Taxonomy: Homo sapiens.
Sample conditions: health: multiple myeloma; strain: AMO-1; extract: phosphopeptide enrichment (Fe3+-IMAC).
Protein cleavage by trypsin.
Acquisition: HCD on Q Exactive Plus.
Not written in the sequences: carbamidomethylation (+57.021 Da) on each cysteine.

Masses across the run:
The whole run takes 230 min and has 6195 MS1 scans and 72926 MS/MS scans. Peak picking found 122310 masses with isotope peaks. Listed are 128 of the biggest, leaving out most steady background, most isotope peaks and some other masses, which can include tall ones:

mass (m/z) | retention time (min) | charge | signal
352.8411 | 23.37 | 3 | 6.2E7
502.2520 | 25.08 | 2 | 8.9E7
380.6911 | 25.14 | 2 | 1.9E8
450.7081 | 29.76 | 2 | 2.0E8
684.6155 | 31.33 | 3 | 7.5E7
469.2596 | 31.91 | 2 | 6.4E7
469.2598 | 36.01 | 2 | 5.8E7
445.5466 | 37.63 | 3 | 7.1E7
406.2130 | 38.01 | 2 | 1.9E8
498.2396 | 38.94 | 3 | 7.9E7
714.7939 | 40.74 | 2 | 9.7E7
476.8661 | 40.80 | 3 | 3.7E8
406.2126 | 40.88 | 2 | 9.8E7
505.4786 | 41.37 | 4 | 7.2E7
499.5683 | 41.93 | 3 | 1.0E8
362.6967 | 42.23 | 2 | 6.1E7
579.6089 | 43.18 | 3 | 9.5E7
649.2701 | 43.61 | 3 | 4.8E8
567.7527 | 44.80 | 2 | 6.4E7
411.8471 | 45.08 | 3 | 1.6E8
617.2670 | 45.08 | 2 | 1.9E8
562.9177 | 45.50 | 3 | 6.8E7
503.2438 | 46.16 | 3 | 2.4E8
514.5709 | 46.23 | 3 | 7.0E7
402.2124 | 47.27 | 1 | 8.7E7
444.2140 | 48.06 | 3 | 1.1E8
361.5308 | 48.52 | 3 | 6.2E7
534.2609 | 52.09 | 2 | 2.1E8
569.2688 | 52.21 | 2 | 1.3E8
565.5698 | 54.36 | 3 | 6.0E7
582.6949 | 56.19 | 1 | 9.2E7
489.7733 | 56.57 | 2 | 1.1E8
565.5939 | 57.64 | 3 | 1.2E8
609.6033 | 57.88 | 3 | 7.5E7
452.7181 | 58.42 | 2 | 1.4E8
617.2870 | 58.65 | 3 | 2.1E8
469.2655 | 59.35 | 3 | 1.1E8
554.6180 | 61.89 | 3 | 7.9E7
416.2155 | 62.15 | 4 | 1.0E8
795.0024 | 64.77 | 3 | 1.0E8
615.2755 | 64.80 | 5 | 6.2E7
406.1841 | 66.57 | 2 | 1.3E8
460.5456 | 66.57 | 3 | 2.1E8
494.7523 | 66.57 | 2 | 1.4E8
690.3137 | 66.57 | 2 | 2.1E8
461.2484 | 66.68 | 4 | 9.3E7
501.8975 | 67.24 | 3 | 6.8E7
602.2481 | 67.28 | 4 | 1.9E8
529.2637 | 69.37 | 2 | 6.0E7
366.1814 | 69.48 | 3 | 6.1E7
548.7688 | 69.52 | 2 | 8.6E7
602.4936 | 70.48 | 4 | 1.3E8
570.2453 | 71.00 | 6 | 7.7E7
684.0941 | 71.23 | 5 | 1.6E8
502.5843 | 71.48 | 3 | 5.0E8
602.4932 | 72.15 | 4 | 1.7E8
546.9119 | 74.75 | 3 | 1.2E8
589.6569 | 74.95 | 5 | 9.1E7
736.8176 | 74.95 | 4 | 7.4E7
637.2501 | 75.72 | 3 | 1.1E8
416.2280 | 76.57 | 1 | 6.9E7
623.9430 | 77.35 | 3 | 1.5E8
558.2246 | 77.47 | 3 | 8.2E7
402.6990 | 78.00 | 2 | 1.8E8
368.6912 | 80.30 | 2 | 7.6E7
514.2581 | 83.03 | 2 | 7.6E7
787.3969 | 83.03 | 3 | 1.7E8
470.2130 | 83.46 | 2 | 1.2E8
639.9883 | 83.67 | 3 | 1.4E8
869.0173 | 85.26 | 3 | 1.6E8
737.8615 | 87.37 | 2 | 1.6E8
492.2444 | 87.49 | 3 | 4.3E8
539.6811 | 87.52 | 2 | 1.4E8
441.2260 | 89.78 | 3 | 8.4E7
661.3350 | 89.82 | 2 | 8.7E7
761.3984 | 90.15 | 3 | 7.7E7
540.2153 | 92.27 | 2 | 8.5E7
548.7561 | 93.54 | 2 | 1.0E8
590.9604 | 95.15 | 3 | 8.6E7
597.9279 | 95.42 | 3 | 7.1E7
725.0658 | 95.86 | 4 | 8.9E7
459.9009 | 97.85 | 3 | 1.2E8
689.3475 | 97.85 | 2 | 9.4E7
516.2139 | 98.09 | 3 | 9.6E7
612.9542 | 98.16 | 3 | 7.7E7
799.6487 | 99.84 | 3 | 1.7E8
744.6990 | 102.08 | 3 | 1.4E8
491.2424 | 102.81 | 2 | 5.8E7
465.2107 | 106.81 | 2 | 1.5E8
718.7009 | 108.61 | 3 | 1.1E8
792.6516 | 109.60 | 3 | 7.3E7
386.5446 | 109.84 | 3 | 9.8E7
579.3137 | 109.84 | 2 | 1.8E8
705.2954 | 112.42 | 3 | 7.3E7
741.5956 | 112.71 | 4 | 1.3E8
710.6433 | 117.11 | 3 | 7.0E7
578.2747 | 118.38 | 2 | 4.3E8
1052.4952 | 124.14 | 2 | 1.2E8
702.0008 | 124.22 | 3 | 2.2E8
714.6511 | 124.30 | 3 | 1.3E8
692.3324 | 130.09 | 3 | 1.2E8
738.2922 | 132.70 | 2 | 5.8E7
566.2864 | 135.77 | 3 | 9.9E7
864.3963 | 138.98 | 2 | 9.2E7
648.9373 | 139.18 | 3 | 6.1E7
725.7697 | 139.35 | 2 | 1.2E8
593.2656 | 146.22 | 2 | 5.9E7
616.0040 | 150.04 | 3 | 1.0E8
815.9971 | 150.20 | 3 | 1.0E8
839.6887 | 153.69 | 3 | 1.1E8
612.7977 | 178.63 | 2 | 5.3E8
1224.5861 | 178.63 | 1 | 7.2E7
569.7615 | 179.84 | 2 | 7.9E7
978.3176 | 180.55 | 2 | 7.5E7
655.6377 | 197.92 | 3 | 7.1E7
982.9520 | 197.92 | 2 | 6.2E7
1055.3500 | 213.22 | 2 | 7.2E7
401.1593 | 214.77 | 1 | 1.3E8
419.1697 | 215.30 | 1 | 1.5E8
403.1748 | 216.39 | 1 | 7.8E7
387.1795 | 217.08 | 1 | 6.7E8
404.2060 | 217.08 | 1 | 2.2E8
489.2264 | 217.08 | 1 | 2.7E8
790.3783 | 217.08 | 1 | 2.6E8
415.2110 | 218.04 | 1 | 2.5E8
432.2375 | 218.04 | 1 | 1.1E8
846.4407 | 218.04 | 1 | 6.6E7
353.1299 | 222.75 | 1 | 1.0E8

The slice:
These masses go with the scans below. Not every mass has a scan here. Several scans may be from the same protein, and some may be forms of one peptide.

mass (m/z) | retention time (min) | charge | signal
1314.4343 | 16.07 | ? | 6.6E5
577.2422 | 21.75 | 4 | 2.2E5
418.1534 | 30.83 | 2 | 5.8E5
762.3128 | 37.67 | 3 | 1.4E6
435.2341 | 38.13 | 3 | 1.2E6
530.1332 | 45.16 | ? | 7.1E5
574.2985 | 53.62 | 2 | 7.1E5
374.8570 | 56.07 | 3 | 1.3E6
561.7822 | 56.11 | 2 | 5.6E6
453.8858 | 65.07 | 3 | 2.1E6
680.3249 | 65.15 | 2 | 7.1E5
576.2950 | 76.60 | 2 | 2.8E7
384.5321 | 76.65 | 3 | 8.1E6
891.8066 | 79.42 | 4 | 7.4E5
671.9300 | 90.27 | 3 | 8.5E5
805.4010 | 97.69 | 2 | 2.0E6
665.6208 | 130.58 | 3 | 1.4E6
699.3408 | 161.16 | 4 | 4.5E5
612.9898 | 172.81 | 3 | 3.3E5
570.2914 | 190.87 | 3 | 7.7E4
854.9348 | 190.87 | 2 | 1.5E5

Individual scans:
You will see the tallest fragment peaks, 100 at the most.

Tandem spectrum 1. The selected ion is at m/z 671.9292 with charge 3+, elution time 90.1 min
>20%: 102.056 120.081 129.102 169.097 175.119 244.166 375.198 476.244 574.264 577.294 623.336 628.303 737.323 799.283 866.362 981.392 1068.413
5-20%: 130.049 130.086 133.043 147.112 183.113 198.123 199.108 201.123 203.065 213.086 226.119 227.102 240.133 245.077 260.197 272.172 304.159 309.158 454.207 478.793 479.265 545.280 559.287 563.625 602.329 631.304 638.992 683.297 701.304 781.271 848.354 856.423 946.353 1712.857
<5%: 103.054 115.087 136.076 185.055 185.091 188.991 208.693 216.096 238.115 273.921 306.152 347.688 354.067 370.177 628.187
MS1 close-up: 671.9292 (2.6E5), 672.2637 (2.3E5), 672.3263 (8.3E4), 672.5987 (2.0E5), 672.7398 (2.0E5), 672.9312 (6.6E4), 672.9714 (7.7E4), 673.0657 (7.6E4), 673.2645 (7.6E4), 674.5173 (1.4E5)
Possible sequences:
1. KSS[Phospho]ADTEFSDECTTAER, probability 55%
2. KS[Phospho]SADTEFSDECTTAER, probability 30%
3. KSSADT[Phospho]EFSDECTTAER, probability 10%
Same sequence; the site is what is uncertain.
Peak assignments, taking the likeliest candidate:
175.119,y_1 +R
304.159,y_2 +E
375.198,y_3 +A
476.244,y_4 +T
577.294,y_5 +T
737.323,y_6 +C
866.362,y_7 +E
981.392,y_8 +D
1068.413,y_9 +S
799.283,b_7
946.353,b_8 +F
559.287,y_5-18
848.354,y_7-18
198.123,b_2-18
199.108,b_2-17
701.304,b_7-98
781.271,b_7-18
185.055,internal SD-18
203.065,internal SD
245.077,internal DE
354.067,internal S[Phospho]AD
102.056,imm(E)
120.081,imm(F)
133.043,imm(C(cam))

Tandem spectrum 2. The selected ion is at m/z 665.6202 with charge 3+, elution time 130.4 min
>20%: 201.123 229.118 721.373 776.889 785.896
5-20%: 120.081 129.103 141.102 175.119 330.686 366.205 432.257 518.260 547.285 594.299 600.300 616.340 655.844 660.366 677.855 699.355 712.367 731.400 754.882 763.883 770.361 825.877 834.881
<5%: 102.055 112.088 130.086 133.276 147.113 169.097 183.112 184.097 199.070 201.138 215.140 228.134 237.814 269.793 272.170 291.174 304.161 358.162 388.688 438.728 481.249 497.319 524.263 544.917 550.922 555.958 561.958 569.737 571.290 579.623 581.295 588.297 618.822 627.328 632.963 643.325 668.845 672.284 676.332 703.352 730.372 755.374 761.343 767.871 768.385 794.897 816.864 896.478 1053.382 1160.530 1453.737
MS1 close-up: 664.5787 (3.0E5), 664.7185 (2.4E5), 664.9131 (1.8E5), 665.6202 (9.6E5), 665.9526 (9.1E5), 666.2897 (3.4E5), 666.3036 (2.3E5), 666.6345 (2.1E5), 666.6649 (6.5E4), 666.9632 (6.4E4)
Possible sequences:
1. DLESTS[Phospho]RDS[Phospho]LALDKER, probability 45%
2. DLES[Phospho]TSRDS[Phospho]LALDKER, probability 15%
3. DLES[Phospho]TS[Phospho]RDSLALDKER, probability 15%
4. DLEST[Phospho]S[Phospho]RDSLALDKER, probability 10%
Same sequence; the site is what is uncertain.
Peak assignments, taking the likeliest candidate:
175.119,y_1 +R
304.161,y_2 +E
432.257,y_3 +K
547.285,y_4 +D
660.366,y_5 +L
330.686,y_5^2+
731.400,y_6 +A
366.205,y_6^2+
229.118,b_2 +DL
358.162,b_3 +E
770.361,y_13-98^2+
834.881,y_14-98^2+
1053.382,b_9-98
201.123,a_2
632.963,precursor-98^3+
102.055,imm(E)
112.088,imm(R-17)

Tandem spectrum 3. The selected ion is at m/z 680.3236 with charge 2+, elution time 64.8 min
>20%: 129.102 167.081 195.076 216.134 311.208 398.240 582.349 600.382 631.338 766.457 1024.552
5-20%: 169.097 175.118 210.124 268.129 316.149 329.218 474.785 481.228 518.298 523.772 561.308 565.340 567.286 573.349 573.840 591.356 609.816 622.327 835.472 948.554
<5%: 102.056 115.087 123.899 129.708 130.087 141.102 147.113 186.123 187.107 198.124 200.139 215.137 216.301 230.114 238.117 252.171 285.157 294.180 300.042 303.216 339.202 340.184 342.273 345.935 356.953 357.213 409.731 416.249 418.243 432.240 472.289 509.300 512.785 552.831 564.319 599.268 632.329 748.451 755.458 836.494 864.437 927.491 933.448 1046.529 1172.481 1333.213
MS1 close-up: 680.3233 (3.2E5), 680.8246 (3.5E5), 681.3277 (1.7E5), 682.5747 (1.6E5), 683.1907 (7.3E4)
Possible sequences:
1. SKLS[Phospho]PS[Phospho]PSLRK, probability 99%
Peak assignments:
147.113,y_1 +K
303.216,y_2 +R
600.382,y_5 +PSL
864.437,y_7 +PS[Phospho]
216.134,b_2 +SK
329.218,b_3 +L
129.102,y_1-18
130.087,y_1-17
766.457,y_7-98
933.448,y_8-98
1046.529,y_9-98
523.772,y_9-98^2+
198.124,b_2-18
311.208,b_3-18
398.240,b_4-98
631.338,precursor-98^2+

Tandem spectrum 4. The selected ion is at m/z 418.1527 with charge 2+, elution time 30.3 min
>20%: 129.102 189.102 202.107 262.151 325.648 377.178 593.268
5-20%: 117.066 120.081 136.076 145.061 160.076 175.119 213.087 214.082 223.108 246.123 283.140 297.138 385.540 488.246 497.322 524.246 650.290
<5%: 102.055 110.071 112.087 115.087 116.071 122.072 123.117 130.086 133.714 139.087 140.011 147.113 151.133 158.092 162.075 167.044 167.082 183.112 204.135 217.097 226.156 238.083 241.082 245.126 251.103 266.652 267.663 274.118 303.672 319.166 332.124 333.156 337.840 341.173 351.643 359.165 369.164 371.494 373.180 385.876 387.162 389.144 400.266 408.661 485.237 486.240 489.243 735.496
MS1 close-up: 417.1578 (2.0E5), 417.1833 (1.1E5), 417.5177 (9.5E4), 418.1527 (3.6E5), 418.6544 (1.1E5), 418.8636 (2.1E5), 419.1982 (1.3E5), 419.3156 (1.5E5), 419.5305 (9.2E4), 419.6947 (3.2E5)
Possible sequences:
1. SGS[Phospho]FDSR, probability 99%
Peak assignments:
175.119,y_1 +R
262.151,y_2 +S
377.178,y_3 +D
524.246,y_4 +F
145.061,b_2 +SG
158.092,y_1-17
245.126,y_2-17
359.165,y_3-18
593.268,y_5-98
297.138,y_5-98^2+
650.290,y_6-98
325.648,y_6-98^2+
214.082,b_3-98
117.066,a_2
369.164,precursor-98^2+
112.087,imm(R-17)
120.081,imm(F)

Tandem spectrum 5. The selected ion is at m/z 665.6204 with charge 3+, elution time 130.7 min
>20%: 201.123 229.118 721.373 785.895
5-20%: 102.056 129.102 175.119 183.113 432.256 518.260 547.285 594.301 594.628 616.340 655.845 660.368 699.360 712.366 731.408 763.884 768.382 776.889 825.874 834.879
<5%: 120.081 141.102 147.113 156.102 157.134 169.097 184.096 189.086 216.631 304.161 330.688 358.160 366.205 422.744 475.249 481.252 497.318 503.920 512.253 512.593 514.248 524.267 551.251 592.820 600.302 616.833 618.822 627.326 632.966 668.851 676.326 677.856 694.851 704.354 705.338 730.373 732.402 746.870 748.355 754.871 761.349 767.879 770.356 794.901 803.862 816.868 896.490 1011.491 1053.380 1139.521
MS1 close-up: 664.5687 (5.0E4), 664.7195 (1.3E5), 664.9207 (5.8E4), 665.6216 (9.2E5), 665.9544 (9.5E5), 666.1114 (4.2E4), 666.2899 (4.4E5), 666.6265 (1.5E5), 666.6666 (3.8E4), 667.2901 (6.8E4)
Possible sequences:
1. DLESTS[Phospho]RDS[Phospho]LALDKER, probability 70%
2. DLES[Phospho]TSRDS[Phospho]LALDKER, probability 20%
3. DLEST[Phospho]SRDS[Phospho]LALDKER, probability 5%
Same sequence; the site is what is uncertain.
Peak assignments, taking the likeliest candidate:
175.119,y_1 +R
304.161,y_2 +E
432.256,y_3 +K
216.631,y_3^2+
547.285,y_4 +D
660.368,y_5 +L
330.688,y_5^2+
731.408,y_6 +A
366.205,y_6^2+
422.744,y_7^2+ +L
1011.491,y_8 +S[Phospho]
229.118,b_2 +DL
358.160,b_3 +E
592.820,y_10-98^2+
676.326,y_11-98^2+
770.356,y_13-98^2+
834.879,y_14-98^2+
1053.380,b_9-98
201.123,a_2
632.966,precursor-98^3+
189.086,internal ST
102.056,imm(E)

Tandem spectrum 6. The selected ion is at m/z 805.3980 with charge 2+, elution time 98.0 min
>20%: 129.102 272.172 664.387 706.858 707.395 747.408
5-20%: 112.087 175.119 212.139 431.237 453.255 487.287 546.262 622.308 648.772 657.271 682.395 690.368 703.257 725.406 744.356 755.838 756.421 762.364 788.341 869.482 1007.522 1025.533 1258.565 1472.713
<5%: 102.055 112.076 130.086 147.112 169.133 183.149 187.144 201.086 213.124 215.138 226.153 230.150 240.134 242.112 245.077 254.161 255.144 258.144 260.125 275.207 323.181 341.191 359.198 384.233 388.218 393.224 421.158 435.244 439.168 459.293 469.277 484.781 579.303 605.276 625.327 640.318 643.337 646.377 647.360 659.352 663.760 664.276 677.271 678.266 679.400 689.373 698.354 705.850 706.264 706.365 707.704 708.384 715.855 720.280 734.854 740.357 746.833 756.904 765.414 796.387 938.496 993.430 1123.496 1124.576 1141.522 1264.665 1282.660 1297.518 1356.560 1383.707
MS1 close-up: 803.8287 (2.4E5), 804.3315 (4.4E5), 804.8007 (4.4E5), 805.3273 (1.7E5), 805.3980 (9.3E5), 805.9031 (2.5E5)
Possible sequences:
1. KTSAVSS[Phospho]PLLDQQR, probability 70%
2. KTSAVS[Phospho]SPLLDQQR, probability 30%
Same sequence; the site is what is uncertain.
Peak assignments, taking the likeliest candidate:
175.119,y_1 +R
431.237,y_3 +QQ
546.262,y_4 +D
659.352,y_5 +L
869.482,y_7 +PL
435.244,y_7^2+
230.150,b_2 +KT
388.218,b_4 +SA
487.287,b_5 +V
938.496,y_8-98
1025.533,y_9-98
212.139,b_2-18
213.124,b_2-17
469.277,b_5-18
643.337,b_7-98
459.293,a_5
796.387,precursor-18^2+
112.087,imm(R-17)

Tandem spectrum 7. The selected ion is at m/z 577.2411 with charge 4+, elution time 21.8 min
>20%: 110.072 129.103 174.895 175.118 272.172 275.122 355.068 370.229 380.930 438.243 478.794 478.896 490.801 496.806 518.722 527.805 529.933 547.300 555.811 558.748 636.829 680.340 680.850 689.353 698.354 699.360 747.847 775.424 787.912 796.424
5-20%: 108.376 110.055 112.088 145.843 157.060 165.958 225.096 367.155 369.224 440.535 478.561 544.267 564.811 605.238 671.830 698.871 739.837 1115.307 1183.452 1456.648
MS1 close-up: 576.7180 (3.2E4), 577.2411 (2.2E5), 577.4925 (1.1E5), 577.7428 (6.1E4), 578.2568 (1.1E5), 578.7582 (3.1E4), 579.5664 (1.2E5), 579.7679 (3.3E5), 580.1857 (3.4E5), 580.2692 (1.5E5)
Possible sequences:
1. HHSSS[Phospho]SQSGSSIQRHSPS[Phospho]PR, probability 25%
2. HHSSSS[Phospho]QSGSSIQRHSPS[Phospho]PR, probability 25%
3. HHS[Phospho]SSSQSGSSIQRHSPS[Phospho]PR, probability 15%
4. HHSS[Phospho]SSQSGSSIQRHSPS[Phospho]PR, probability 5%
Same sequence; the site is what is uncertain.
Peak assignments, taking the likeliest candidate:
175.118,y_1 +R
272.172,y_2 +P
275.122,b_2 +HH
225.096,b_4^2+ +SS
438.243,y_4-98
689.353,y_13-98^2+
605.238,b_6-98
367.155,b_7-98^2+
110.072,imm(H)
112.088,imm(R-17)

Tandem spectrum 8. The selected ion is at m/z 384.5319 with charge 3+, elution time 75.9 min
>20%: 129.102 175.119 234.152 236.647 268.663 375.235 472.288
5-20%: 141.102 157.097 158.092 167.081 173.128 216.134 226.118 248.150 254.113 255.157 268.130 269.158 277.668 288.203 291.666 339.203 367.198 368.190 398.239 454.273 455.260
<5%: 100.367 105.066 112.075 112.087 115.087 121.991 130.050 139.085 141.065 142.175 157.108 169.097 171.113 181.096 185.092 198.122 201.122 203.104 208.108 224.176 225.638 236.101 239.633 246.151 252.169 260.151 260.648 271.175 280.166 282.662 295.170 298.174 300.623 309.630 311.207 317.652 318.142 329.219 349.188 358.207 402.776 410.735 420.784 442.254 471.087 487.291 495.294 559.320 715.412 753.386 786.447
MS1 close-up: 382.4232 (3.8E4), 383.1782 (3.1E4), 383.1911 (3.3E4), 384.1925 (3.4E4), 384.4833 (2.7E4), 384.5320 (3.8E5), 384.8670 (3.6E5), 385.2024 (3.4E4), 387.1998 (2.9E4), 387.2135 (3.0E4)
Possible sequences:
1. SKLS[Phospho]PSPSLR, probability 98%
Peak assignments:
175.119,y_1 +R
288.203,y_2 +L
375.235,y_3 +S
472.288,y_4 +P
236.647,y_4^2+
559.320,y_5 +S
280.166,y_5^2+
216.134,b_2 +SK
329.219,b_3 +L
157.108,y_1-18
158.092,y_1-17
271.175,y_2-17
358.207,y_3-17
454.273,y_4-18
455.260,y_4-17
198.122,b_2-18
311.207,b_3-18
398.239,b_4-98
495.294,b_5-98
248.150,b_5-98^2+
291.666,b_6-98^2+
157.097,internal PS-28
167.081,internal PS-18
173.128,internal SL-28
185.092,internal PS
201.122,internal SL
298.174,internal PSL
112.087,imm(R-17)

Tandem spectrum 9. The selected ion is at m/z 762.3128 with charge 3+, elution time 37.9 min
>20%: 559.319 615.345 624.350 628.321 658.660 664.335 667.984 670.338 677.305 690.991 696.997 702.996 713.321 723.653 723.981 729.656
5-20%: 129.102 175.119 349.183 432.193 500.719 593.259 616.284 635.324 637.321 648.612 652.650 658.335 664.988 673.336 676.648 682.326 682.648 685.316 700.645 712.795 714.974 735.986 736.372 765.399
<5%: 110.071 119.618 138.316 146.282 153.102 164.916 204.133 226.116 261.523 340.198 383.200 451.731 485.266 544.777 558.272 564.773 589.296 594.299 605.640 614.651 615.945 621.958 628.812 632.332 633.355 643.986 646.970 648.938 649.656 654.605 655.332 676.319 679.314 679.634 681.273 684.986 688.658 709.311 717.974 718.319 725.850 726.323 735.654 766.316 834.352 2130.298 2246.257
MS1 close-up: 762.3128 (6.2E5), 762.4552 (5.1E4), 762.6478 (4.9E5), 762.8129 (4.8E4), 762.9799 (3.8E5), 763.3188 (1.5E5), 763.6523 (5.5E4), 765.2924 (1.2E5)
Possible sequences:
1. DKPRS[Phospho]TS[Phospho]PAGQHHS[Phospho]PISSR, probability 65%
2. DKPRST[Phospho]S[Phospho]PAGQHHS[Phospho]PISSR, probability 20%
Same sequence; the site is what is uncertain.
Peak assignments, taking the likeliest candidate:
175.119,y_1 +R
349.183,y_3 +SS
559.319,y_5 +PI
726.323,y_6 +S[Phospho]
432.193,y_7^2+ +H
500.719,y_8^2+ +H
593.259,y_10^2+ +GQ
677.305,y_12^2+ +PA
681.273,y_17^3+
765.399,y_7-98
383.200,y_7-98^2+
451.731,y_8-98^2+
628.321,y_12-98^2+
226.116,b_2-18
834.352,b_7-98
729.656,precursor-98^3+
110.071,imm(H)

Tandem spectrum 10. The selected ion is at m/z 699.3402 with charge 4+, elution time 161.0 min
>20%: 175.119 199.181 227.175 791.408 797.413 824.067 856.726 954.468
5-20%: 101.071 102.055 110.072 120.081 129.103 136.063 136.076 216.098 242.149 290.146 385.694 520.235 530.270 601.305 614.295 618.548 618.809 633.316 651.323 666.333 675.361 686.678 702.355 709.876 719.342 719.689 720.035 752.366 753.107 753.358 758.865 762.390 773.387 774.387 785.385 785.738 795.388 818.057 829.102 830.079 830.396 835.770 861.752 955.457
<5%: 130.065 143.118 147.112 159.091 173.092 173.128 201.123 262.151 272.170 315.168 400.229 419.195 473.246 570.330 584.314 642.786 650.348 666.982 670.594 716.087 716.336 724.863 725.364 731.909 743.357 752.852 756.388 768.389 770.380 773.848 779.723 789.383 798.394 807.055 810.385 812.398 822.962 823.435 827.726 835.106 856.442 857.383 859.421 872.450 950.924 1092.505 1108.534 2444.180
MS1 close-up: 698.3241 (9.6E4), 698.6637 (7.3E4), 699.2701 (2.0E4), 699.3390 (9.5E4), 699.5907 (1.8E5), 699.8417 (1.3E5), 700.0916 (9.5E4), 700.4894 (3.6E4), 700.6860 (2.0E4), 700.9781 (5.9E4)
Possible sequences:
1. LLS[Phospho]QVVRPQESRSLS[Phospho]PSHLTEDR, probability 40%
2. LLSQVVRPQESRS[Phospho]LS[Phospho]PSHLTEDR, probability 30%
3. LLSQVVRPQES[Phospho]RSLS[Phospho]PSHLTEDR, probability 20%
Same sequence; the site is what is uncertain.
Peak assignments, taking the likeliest candidate:
175.119,y_1 +R
290.146,y_2 +D
419.195,y_3 +E
520.235,y_4 +T
633.316,y_5 +L
770.380,y_6 +H
385.694,y_6^2+
954.468,y_8 +PS
856.726,y_21^3+
227.175,b_2 +LL
614.295,b_15^3+
752.366,y_6-18
753.358,y_6-17
773.848,y_13-18^2+
798.394,y_14-98^2+
950.924,y_16-18^2+
702.355,b_6-18
731.909,b_13-98^2+
199.181,a_2
101.071,imm(Q)
102.055,imm(E)
110.072,imm(H)

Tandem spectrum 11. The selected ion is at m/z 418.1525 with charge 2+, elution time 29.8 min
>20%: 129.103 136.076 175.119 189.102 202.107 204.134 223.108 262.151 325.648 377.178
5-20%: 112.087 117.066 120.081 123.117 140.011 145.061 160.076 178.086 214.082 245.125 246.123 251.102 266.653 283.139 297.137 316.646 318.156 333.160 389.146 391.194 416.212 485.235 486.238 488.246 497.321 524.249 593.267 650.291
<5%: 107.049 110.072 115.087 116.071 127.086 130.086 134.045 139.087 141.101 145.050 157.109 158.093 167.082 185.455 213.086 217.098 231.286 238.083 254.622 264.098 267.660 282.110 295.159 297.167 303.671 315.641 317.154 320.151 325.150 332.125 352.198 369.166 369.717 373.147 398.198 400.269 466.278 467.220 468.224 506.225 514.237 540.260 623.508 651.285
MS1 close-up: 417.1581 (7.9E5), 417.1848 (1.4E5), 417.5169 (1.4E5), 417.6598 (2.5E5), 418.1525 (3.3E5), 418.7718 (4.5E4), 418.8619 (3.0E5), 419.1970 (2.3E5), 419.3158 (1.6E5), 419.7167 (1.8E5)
The same precursor as scan 4 and at about the same time. Recurring here: that scan's b_2, y_1, y_2, y_3 and y_4.
Possible sequences:
1. SGS[Phospho]FDSR, probability 99%
Peak assignments:
175.119,y_1 +R
262.151,y_2 +S
377.178,y_3 +D
524.249,y_4 +F
145.061,b_2 +SG
157.109,y_1-18
158.093,y_1-17
245.125,y_2-17
593.267,y_5-98
297.137,y_5-98^2+
650.291,y_6-98
325.648,y_6-98^2+
214.082,b_3-98
117.066,a_2
369.166,precursor-98^2+
112.087,imm(R-17)
120.081,imm(F)

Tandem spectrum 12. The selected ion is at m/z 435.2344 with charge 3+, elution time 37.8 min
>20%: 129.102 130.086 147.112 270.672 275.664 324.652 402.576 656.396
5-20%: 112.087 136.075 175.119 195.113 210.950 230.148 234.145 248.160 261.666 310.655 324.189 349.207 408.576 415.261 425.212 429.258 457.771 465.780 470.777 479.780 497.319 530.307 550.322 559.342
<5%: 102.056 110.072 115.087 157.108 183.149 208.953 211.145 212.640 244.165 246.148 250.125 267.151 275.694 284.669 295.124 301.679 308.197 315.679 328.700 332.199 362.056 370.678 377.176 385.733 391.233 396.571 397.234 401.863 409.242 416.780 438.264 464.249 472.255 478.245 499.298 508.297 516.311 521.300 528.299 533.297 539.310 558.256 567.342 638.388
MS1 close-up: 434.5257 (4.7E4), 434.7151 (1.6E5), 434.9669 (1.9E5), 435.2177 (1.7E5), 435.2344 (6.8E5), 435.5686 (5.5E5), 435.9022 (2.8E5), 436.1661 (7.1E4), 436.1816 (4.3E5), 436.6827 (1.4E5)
Possible sequences:
1. RGPRT[Phospho]PPITTK, probability 99%
Peak assignments:
147.112,y_1 +K
248.160,y_2 +T
349.207,y_3 +T
559.342,y_5 +PI
656.396,y_6 +P
328.700,y_6^2+
234.145,b_4^2+
324.652,b_5^2+ +T[Phospho]
478.245,b_8^2+ +PPI
129.102,y_1-18
130.086,y_1-17
230.148,y_2-18
638.388,y_6-18
550.322,b_5-98
275.664,b_5-98^2+
324.189,b_6-98^2+
429.258,b_8-98^2+
479.780,b_9-98^2+
530.307,b_10-98^2+
402.576,precursor-98^3+
183.149,internal PI-28
195.113,internal PP
211.145,internal PI
308.197,internal PPI
409.242,internal PPIT
112.087,imm(R-17)

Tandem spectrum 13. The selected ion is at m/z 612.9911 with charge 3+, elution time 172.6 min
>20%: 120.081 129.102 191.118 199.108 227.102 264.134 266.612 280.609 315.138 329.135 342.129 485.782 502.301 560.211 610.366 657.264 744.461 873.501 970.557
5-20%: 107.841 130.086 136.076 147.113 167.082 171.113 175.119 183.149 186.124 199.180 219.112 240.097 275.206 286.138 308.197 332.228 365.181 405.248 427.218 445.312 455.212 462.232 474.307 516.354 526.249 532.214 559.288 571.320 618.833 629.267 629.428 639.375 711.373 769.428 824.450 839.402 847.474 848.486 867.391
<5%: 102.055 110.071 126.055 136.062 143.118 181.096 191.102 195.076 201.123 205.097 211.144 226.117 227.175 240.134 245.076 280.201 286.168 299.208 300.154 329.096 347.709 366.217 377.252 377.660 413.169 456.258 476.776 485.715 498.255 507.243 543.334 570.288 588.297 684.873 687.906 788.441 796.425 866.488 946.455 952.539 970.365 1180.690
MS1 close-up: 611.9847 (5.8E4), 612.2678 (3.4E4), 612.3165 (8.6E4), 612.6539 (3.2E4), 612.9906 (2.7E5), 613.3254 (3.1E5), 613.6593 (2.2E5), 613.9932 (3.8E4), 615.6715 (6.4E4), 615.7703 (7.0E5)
Possible sequences:
1. TPS[Phospho]PPPPIPEDIALGKK, probability 90%
2. T[Phospho]PSPPPPIPEDIALGKK, probability 10%
Same sequence; the site is what is uncertain.
Peak assignments, taking the likeliest candidate:
147.113,y_1 +K
275.206,y_2 +K
332.228,y_3 +G
445.312,y_4 +L
516.354,y_5 +A
629.428,y_6 +I
744.461,y_7 +D
873.501,y_8 +E
970.557,y_9 +P
485.782,y_9^2+
1180.690,y_11 +PI
639.375,y_12^2+ +P
687.906,y_13^2+ +P
199.108,b_2 +TP
560.211,b_5 +S[Phospho]PP
657.264,b_6 +P
867.391,b_8 +PI
129.102,y_1-18
130.086,y_1-17
952.539,y_9-18
476.776,y_9-18^2+
181.096,b_2-18
365.181,b_4-98
462.232,b_5-98
559.288,b_6-98
769.428,b_8-98
946.455,b_9-18
171.113,a_2
532.214,a_5
629.267,a_6
839.402,a_8
183.149,internal PI-28
186.124,internal GK
211.144,internal PI
227.102,internal PE
245.076,internal ED
299.208,internal LGK
300.154,internal DIA
308.197,internal PPI
342.129,internal PED
405.248,internal PPPI
455.212,internal IPED
502.301,internal PPPPI
526.249,internal PEDIA
102.055,imm(E)

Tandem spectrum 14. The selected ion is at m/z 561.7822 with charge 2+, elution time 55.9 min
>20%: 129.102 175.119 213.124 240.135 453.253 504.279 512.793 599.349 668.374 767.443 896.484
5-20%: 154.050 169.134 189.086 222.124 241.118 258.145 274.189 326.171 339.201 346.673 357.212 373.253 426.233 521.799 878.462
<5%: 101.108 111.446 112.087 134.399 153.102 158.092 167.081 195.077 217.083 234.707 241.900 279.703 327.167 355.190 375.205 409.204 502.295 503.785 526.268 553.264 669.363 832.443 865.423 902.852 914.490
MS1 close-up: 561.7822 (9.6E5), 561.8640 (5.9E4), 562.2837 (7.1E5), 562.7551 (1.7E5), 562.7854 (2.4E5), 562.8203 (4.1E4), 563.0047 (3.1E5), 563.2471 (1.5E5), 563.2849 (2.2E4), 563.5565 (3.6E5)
Possible sequences:
1. KEVS[Phospho]PEVVR, probability 99%
Peak assignments:
175.119,y_1 +R
274.189,y_2 +V
373.253,y_3 +V
502.295,y_4 +E
599.349,y_5 +P
865.423,y_7 +VS[Phospho]
258.145,b_2 +KE
357.212,b_3 +V
158.092,y_1-17
668.374,y_6-98
767.443,y_7-98
896.484,y_8-98
240.135,b_2-18
241.118,b_2-17
339.201,b_3-18
426.233,b_4-98
101.108,a_1
512.793,precursor-98^2+
553.264,precursor-17^2+
326.171,internal PEV
112.087,imm(R-17)

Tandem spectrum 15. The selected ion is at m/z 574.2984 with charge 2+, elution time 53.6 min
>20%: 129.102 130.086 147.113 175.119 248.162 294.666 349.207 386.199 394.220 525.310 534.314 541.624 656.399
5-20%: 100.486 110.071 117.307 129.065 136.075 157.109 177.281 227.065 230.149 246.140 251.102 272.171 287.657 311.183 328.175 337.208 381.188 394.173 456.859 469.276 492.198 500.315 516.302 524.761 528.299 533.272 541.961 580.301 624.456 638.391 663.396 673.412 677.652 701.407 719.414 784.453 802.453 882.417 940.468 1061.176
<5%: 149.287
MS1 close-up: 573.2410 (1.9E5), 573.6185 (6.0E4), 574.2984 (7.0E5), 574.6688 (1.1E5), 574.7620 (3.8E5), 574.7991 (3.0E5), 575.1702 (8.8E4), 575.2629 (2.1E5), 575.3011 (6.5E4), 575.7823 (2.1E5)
Compared with scan 12, the neutral mass is about 156.10 Da lighter. Recurring here: scan 12's y_1, y_2, y_3 and y_6.
Possible sequences:
1. GPRT[Phospho]PPITTK, probability 99%
Peak assignments:
147.113,y_1 +K
248.162,y_2 +T
349.207,y_3 +T
656.399,y_6 +PPI
311.183,b_3 +GPR
492.198,b_4 +T[Phospho]
129.102,y_1-18
130.086,y_1-17
230.149,y_2-18
638.391,y_6-18
394.220,b_4-98
246.140,b_5-98^2+
294.666,b_6-98^2+
701.407,b_7-98
802.453,b_8-98
882.417,b_8-18
525.310,precursor-98^2+

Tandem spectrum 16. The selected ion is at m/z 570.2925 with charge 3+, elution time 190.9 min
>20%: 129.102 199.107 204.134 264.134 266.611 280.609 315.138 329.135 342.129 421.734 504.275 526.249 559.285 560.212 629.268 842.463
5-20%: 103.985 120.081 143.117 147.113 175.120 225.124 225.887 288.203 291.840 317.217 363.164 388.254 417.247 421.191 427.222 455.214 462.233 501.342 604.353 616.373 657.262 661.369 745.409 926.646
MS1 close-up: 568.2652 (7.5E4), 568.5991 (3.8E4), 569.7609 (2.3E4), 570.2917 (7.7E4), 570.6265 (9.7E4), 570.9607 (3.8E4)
Against scan 13, the neutral mass is about 128.10 Da lighter. Shared peaks include that scan's b_2, b_5, b_6 and y_1. Moved by the same mass: scan 13's y_3 to 204.134 (y_2 here), y_4 to 317.217 (y_3 here), y_5 to 388.254 (y_4 here), y_6 to 501.342 (y_5 here), y_8 to 745.409 (y_7 here).
Possible sequences:
1. TPS[Phospho]PPPPIPEDIALGK, probability 95%
Peak assignments:
147.113,y_1 +K
204.134,y_2 +G
317.217,y_3 +L
388.254,y_4 +A
501.342,y_5 +I
745.409,y_7 +ED
842.463,y_8 +P
421.734,y_8^2+
199.107,b_2 +TP
560.212,b_5 +S[Phospho]PP
657.262,b_6 +P
129.102,y_1-18
462.233,b_5-98
559.285,b_6-98
629.268,a_6
342.129,internal PED
455.214,internal IPED
526.249,internal PEDIA

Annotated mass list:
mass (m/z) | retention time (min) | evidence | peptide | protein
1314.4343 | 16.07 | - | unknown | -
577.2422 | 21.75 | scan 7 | HHSSS[Phospho]SQSGSSIQRHSPS[Phospho]PR (only a guess) | ZC3H13, if the peptide is right
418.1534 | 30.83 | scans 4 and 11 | SGS[Phospho]FDSR | ZC3H13
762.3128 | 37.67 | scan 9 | DKPRS[Phospho]TS[Phospho]PAGQHHS[Phospho]PISSR (site uncertain) | ZC3H13
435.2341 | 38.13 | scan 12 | RGPRT[Phospho]PPITTK | ZC3H13
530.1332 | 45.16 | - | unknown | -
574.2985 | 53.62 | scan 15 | GPRT[Phospho]PPITTK | ZC3H13
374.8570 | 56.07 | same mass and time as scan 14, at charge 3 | KEVS[Phospho]PEVVR | ZC3H13
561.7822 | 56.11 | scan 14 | KEVS[Phospho]PEVVR | ZC3H13
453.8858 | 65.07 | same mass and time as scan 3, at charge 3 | SKLS[Phospho]PS[Phospho]PSLRK | ZC3H13
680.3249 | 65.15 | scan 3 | SKLS[Phospho]PS[Phospho]PSLRK | ZC3H13
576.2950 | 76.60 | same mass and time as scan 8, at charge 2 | SKLS[Phospho]PSPSLR | ZC3H13
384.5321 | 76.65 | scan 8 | SKLS[Phospho]PSPSLR | ZC3H13
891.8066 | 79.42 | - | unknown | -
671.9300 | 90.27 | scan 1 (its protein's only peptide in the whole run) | KSS[Phospho]ADTEFSDECTTAER (site uncertain) | YTHDC2 (rests on one peptide)
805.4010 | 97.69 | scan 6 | KTSAVSS[Phospho]PLLDQQR (site uncertain) | ZC3H13
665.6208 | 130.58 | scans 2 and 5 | DLESTS[Phospho]RDS[Phospho]LALDKER (site uncertain) | ZC3H13
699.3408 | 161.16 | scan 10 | LLS[Phospho]QVVRPQESRSLS[Phospho]PSHLTEDR (site uncertain) | ZC3H13
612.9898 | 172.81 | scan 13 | TPS[Phospho]PPPPIPEDIALGKK (site uncertain) | ZC3H13
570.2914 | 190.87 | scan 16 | TPS[Phospho]PPPPIPEDIALGK | ZC3H13
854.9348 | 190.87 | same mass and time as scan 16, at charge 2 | TPS[Phospho]PPPPIPEDIALGK | ZC3H13

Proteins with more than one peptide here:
- Scans 2, 3, 4, 5, 6, 8, 9, 10, 11, 12, 13, 14, 15 and 16: 12 peptides of Zinc finger CCCH domain-containing protein 13 (ZC3H13, Q5T200). These scans cover residues 195-214, 236-249, 263-279, 312-330, 863-885, 1029-1039, 1290-1296 and 1401-1416 of its 1668 residues. Scan 7 may belong here too.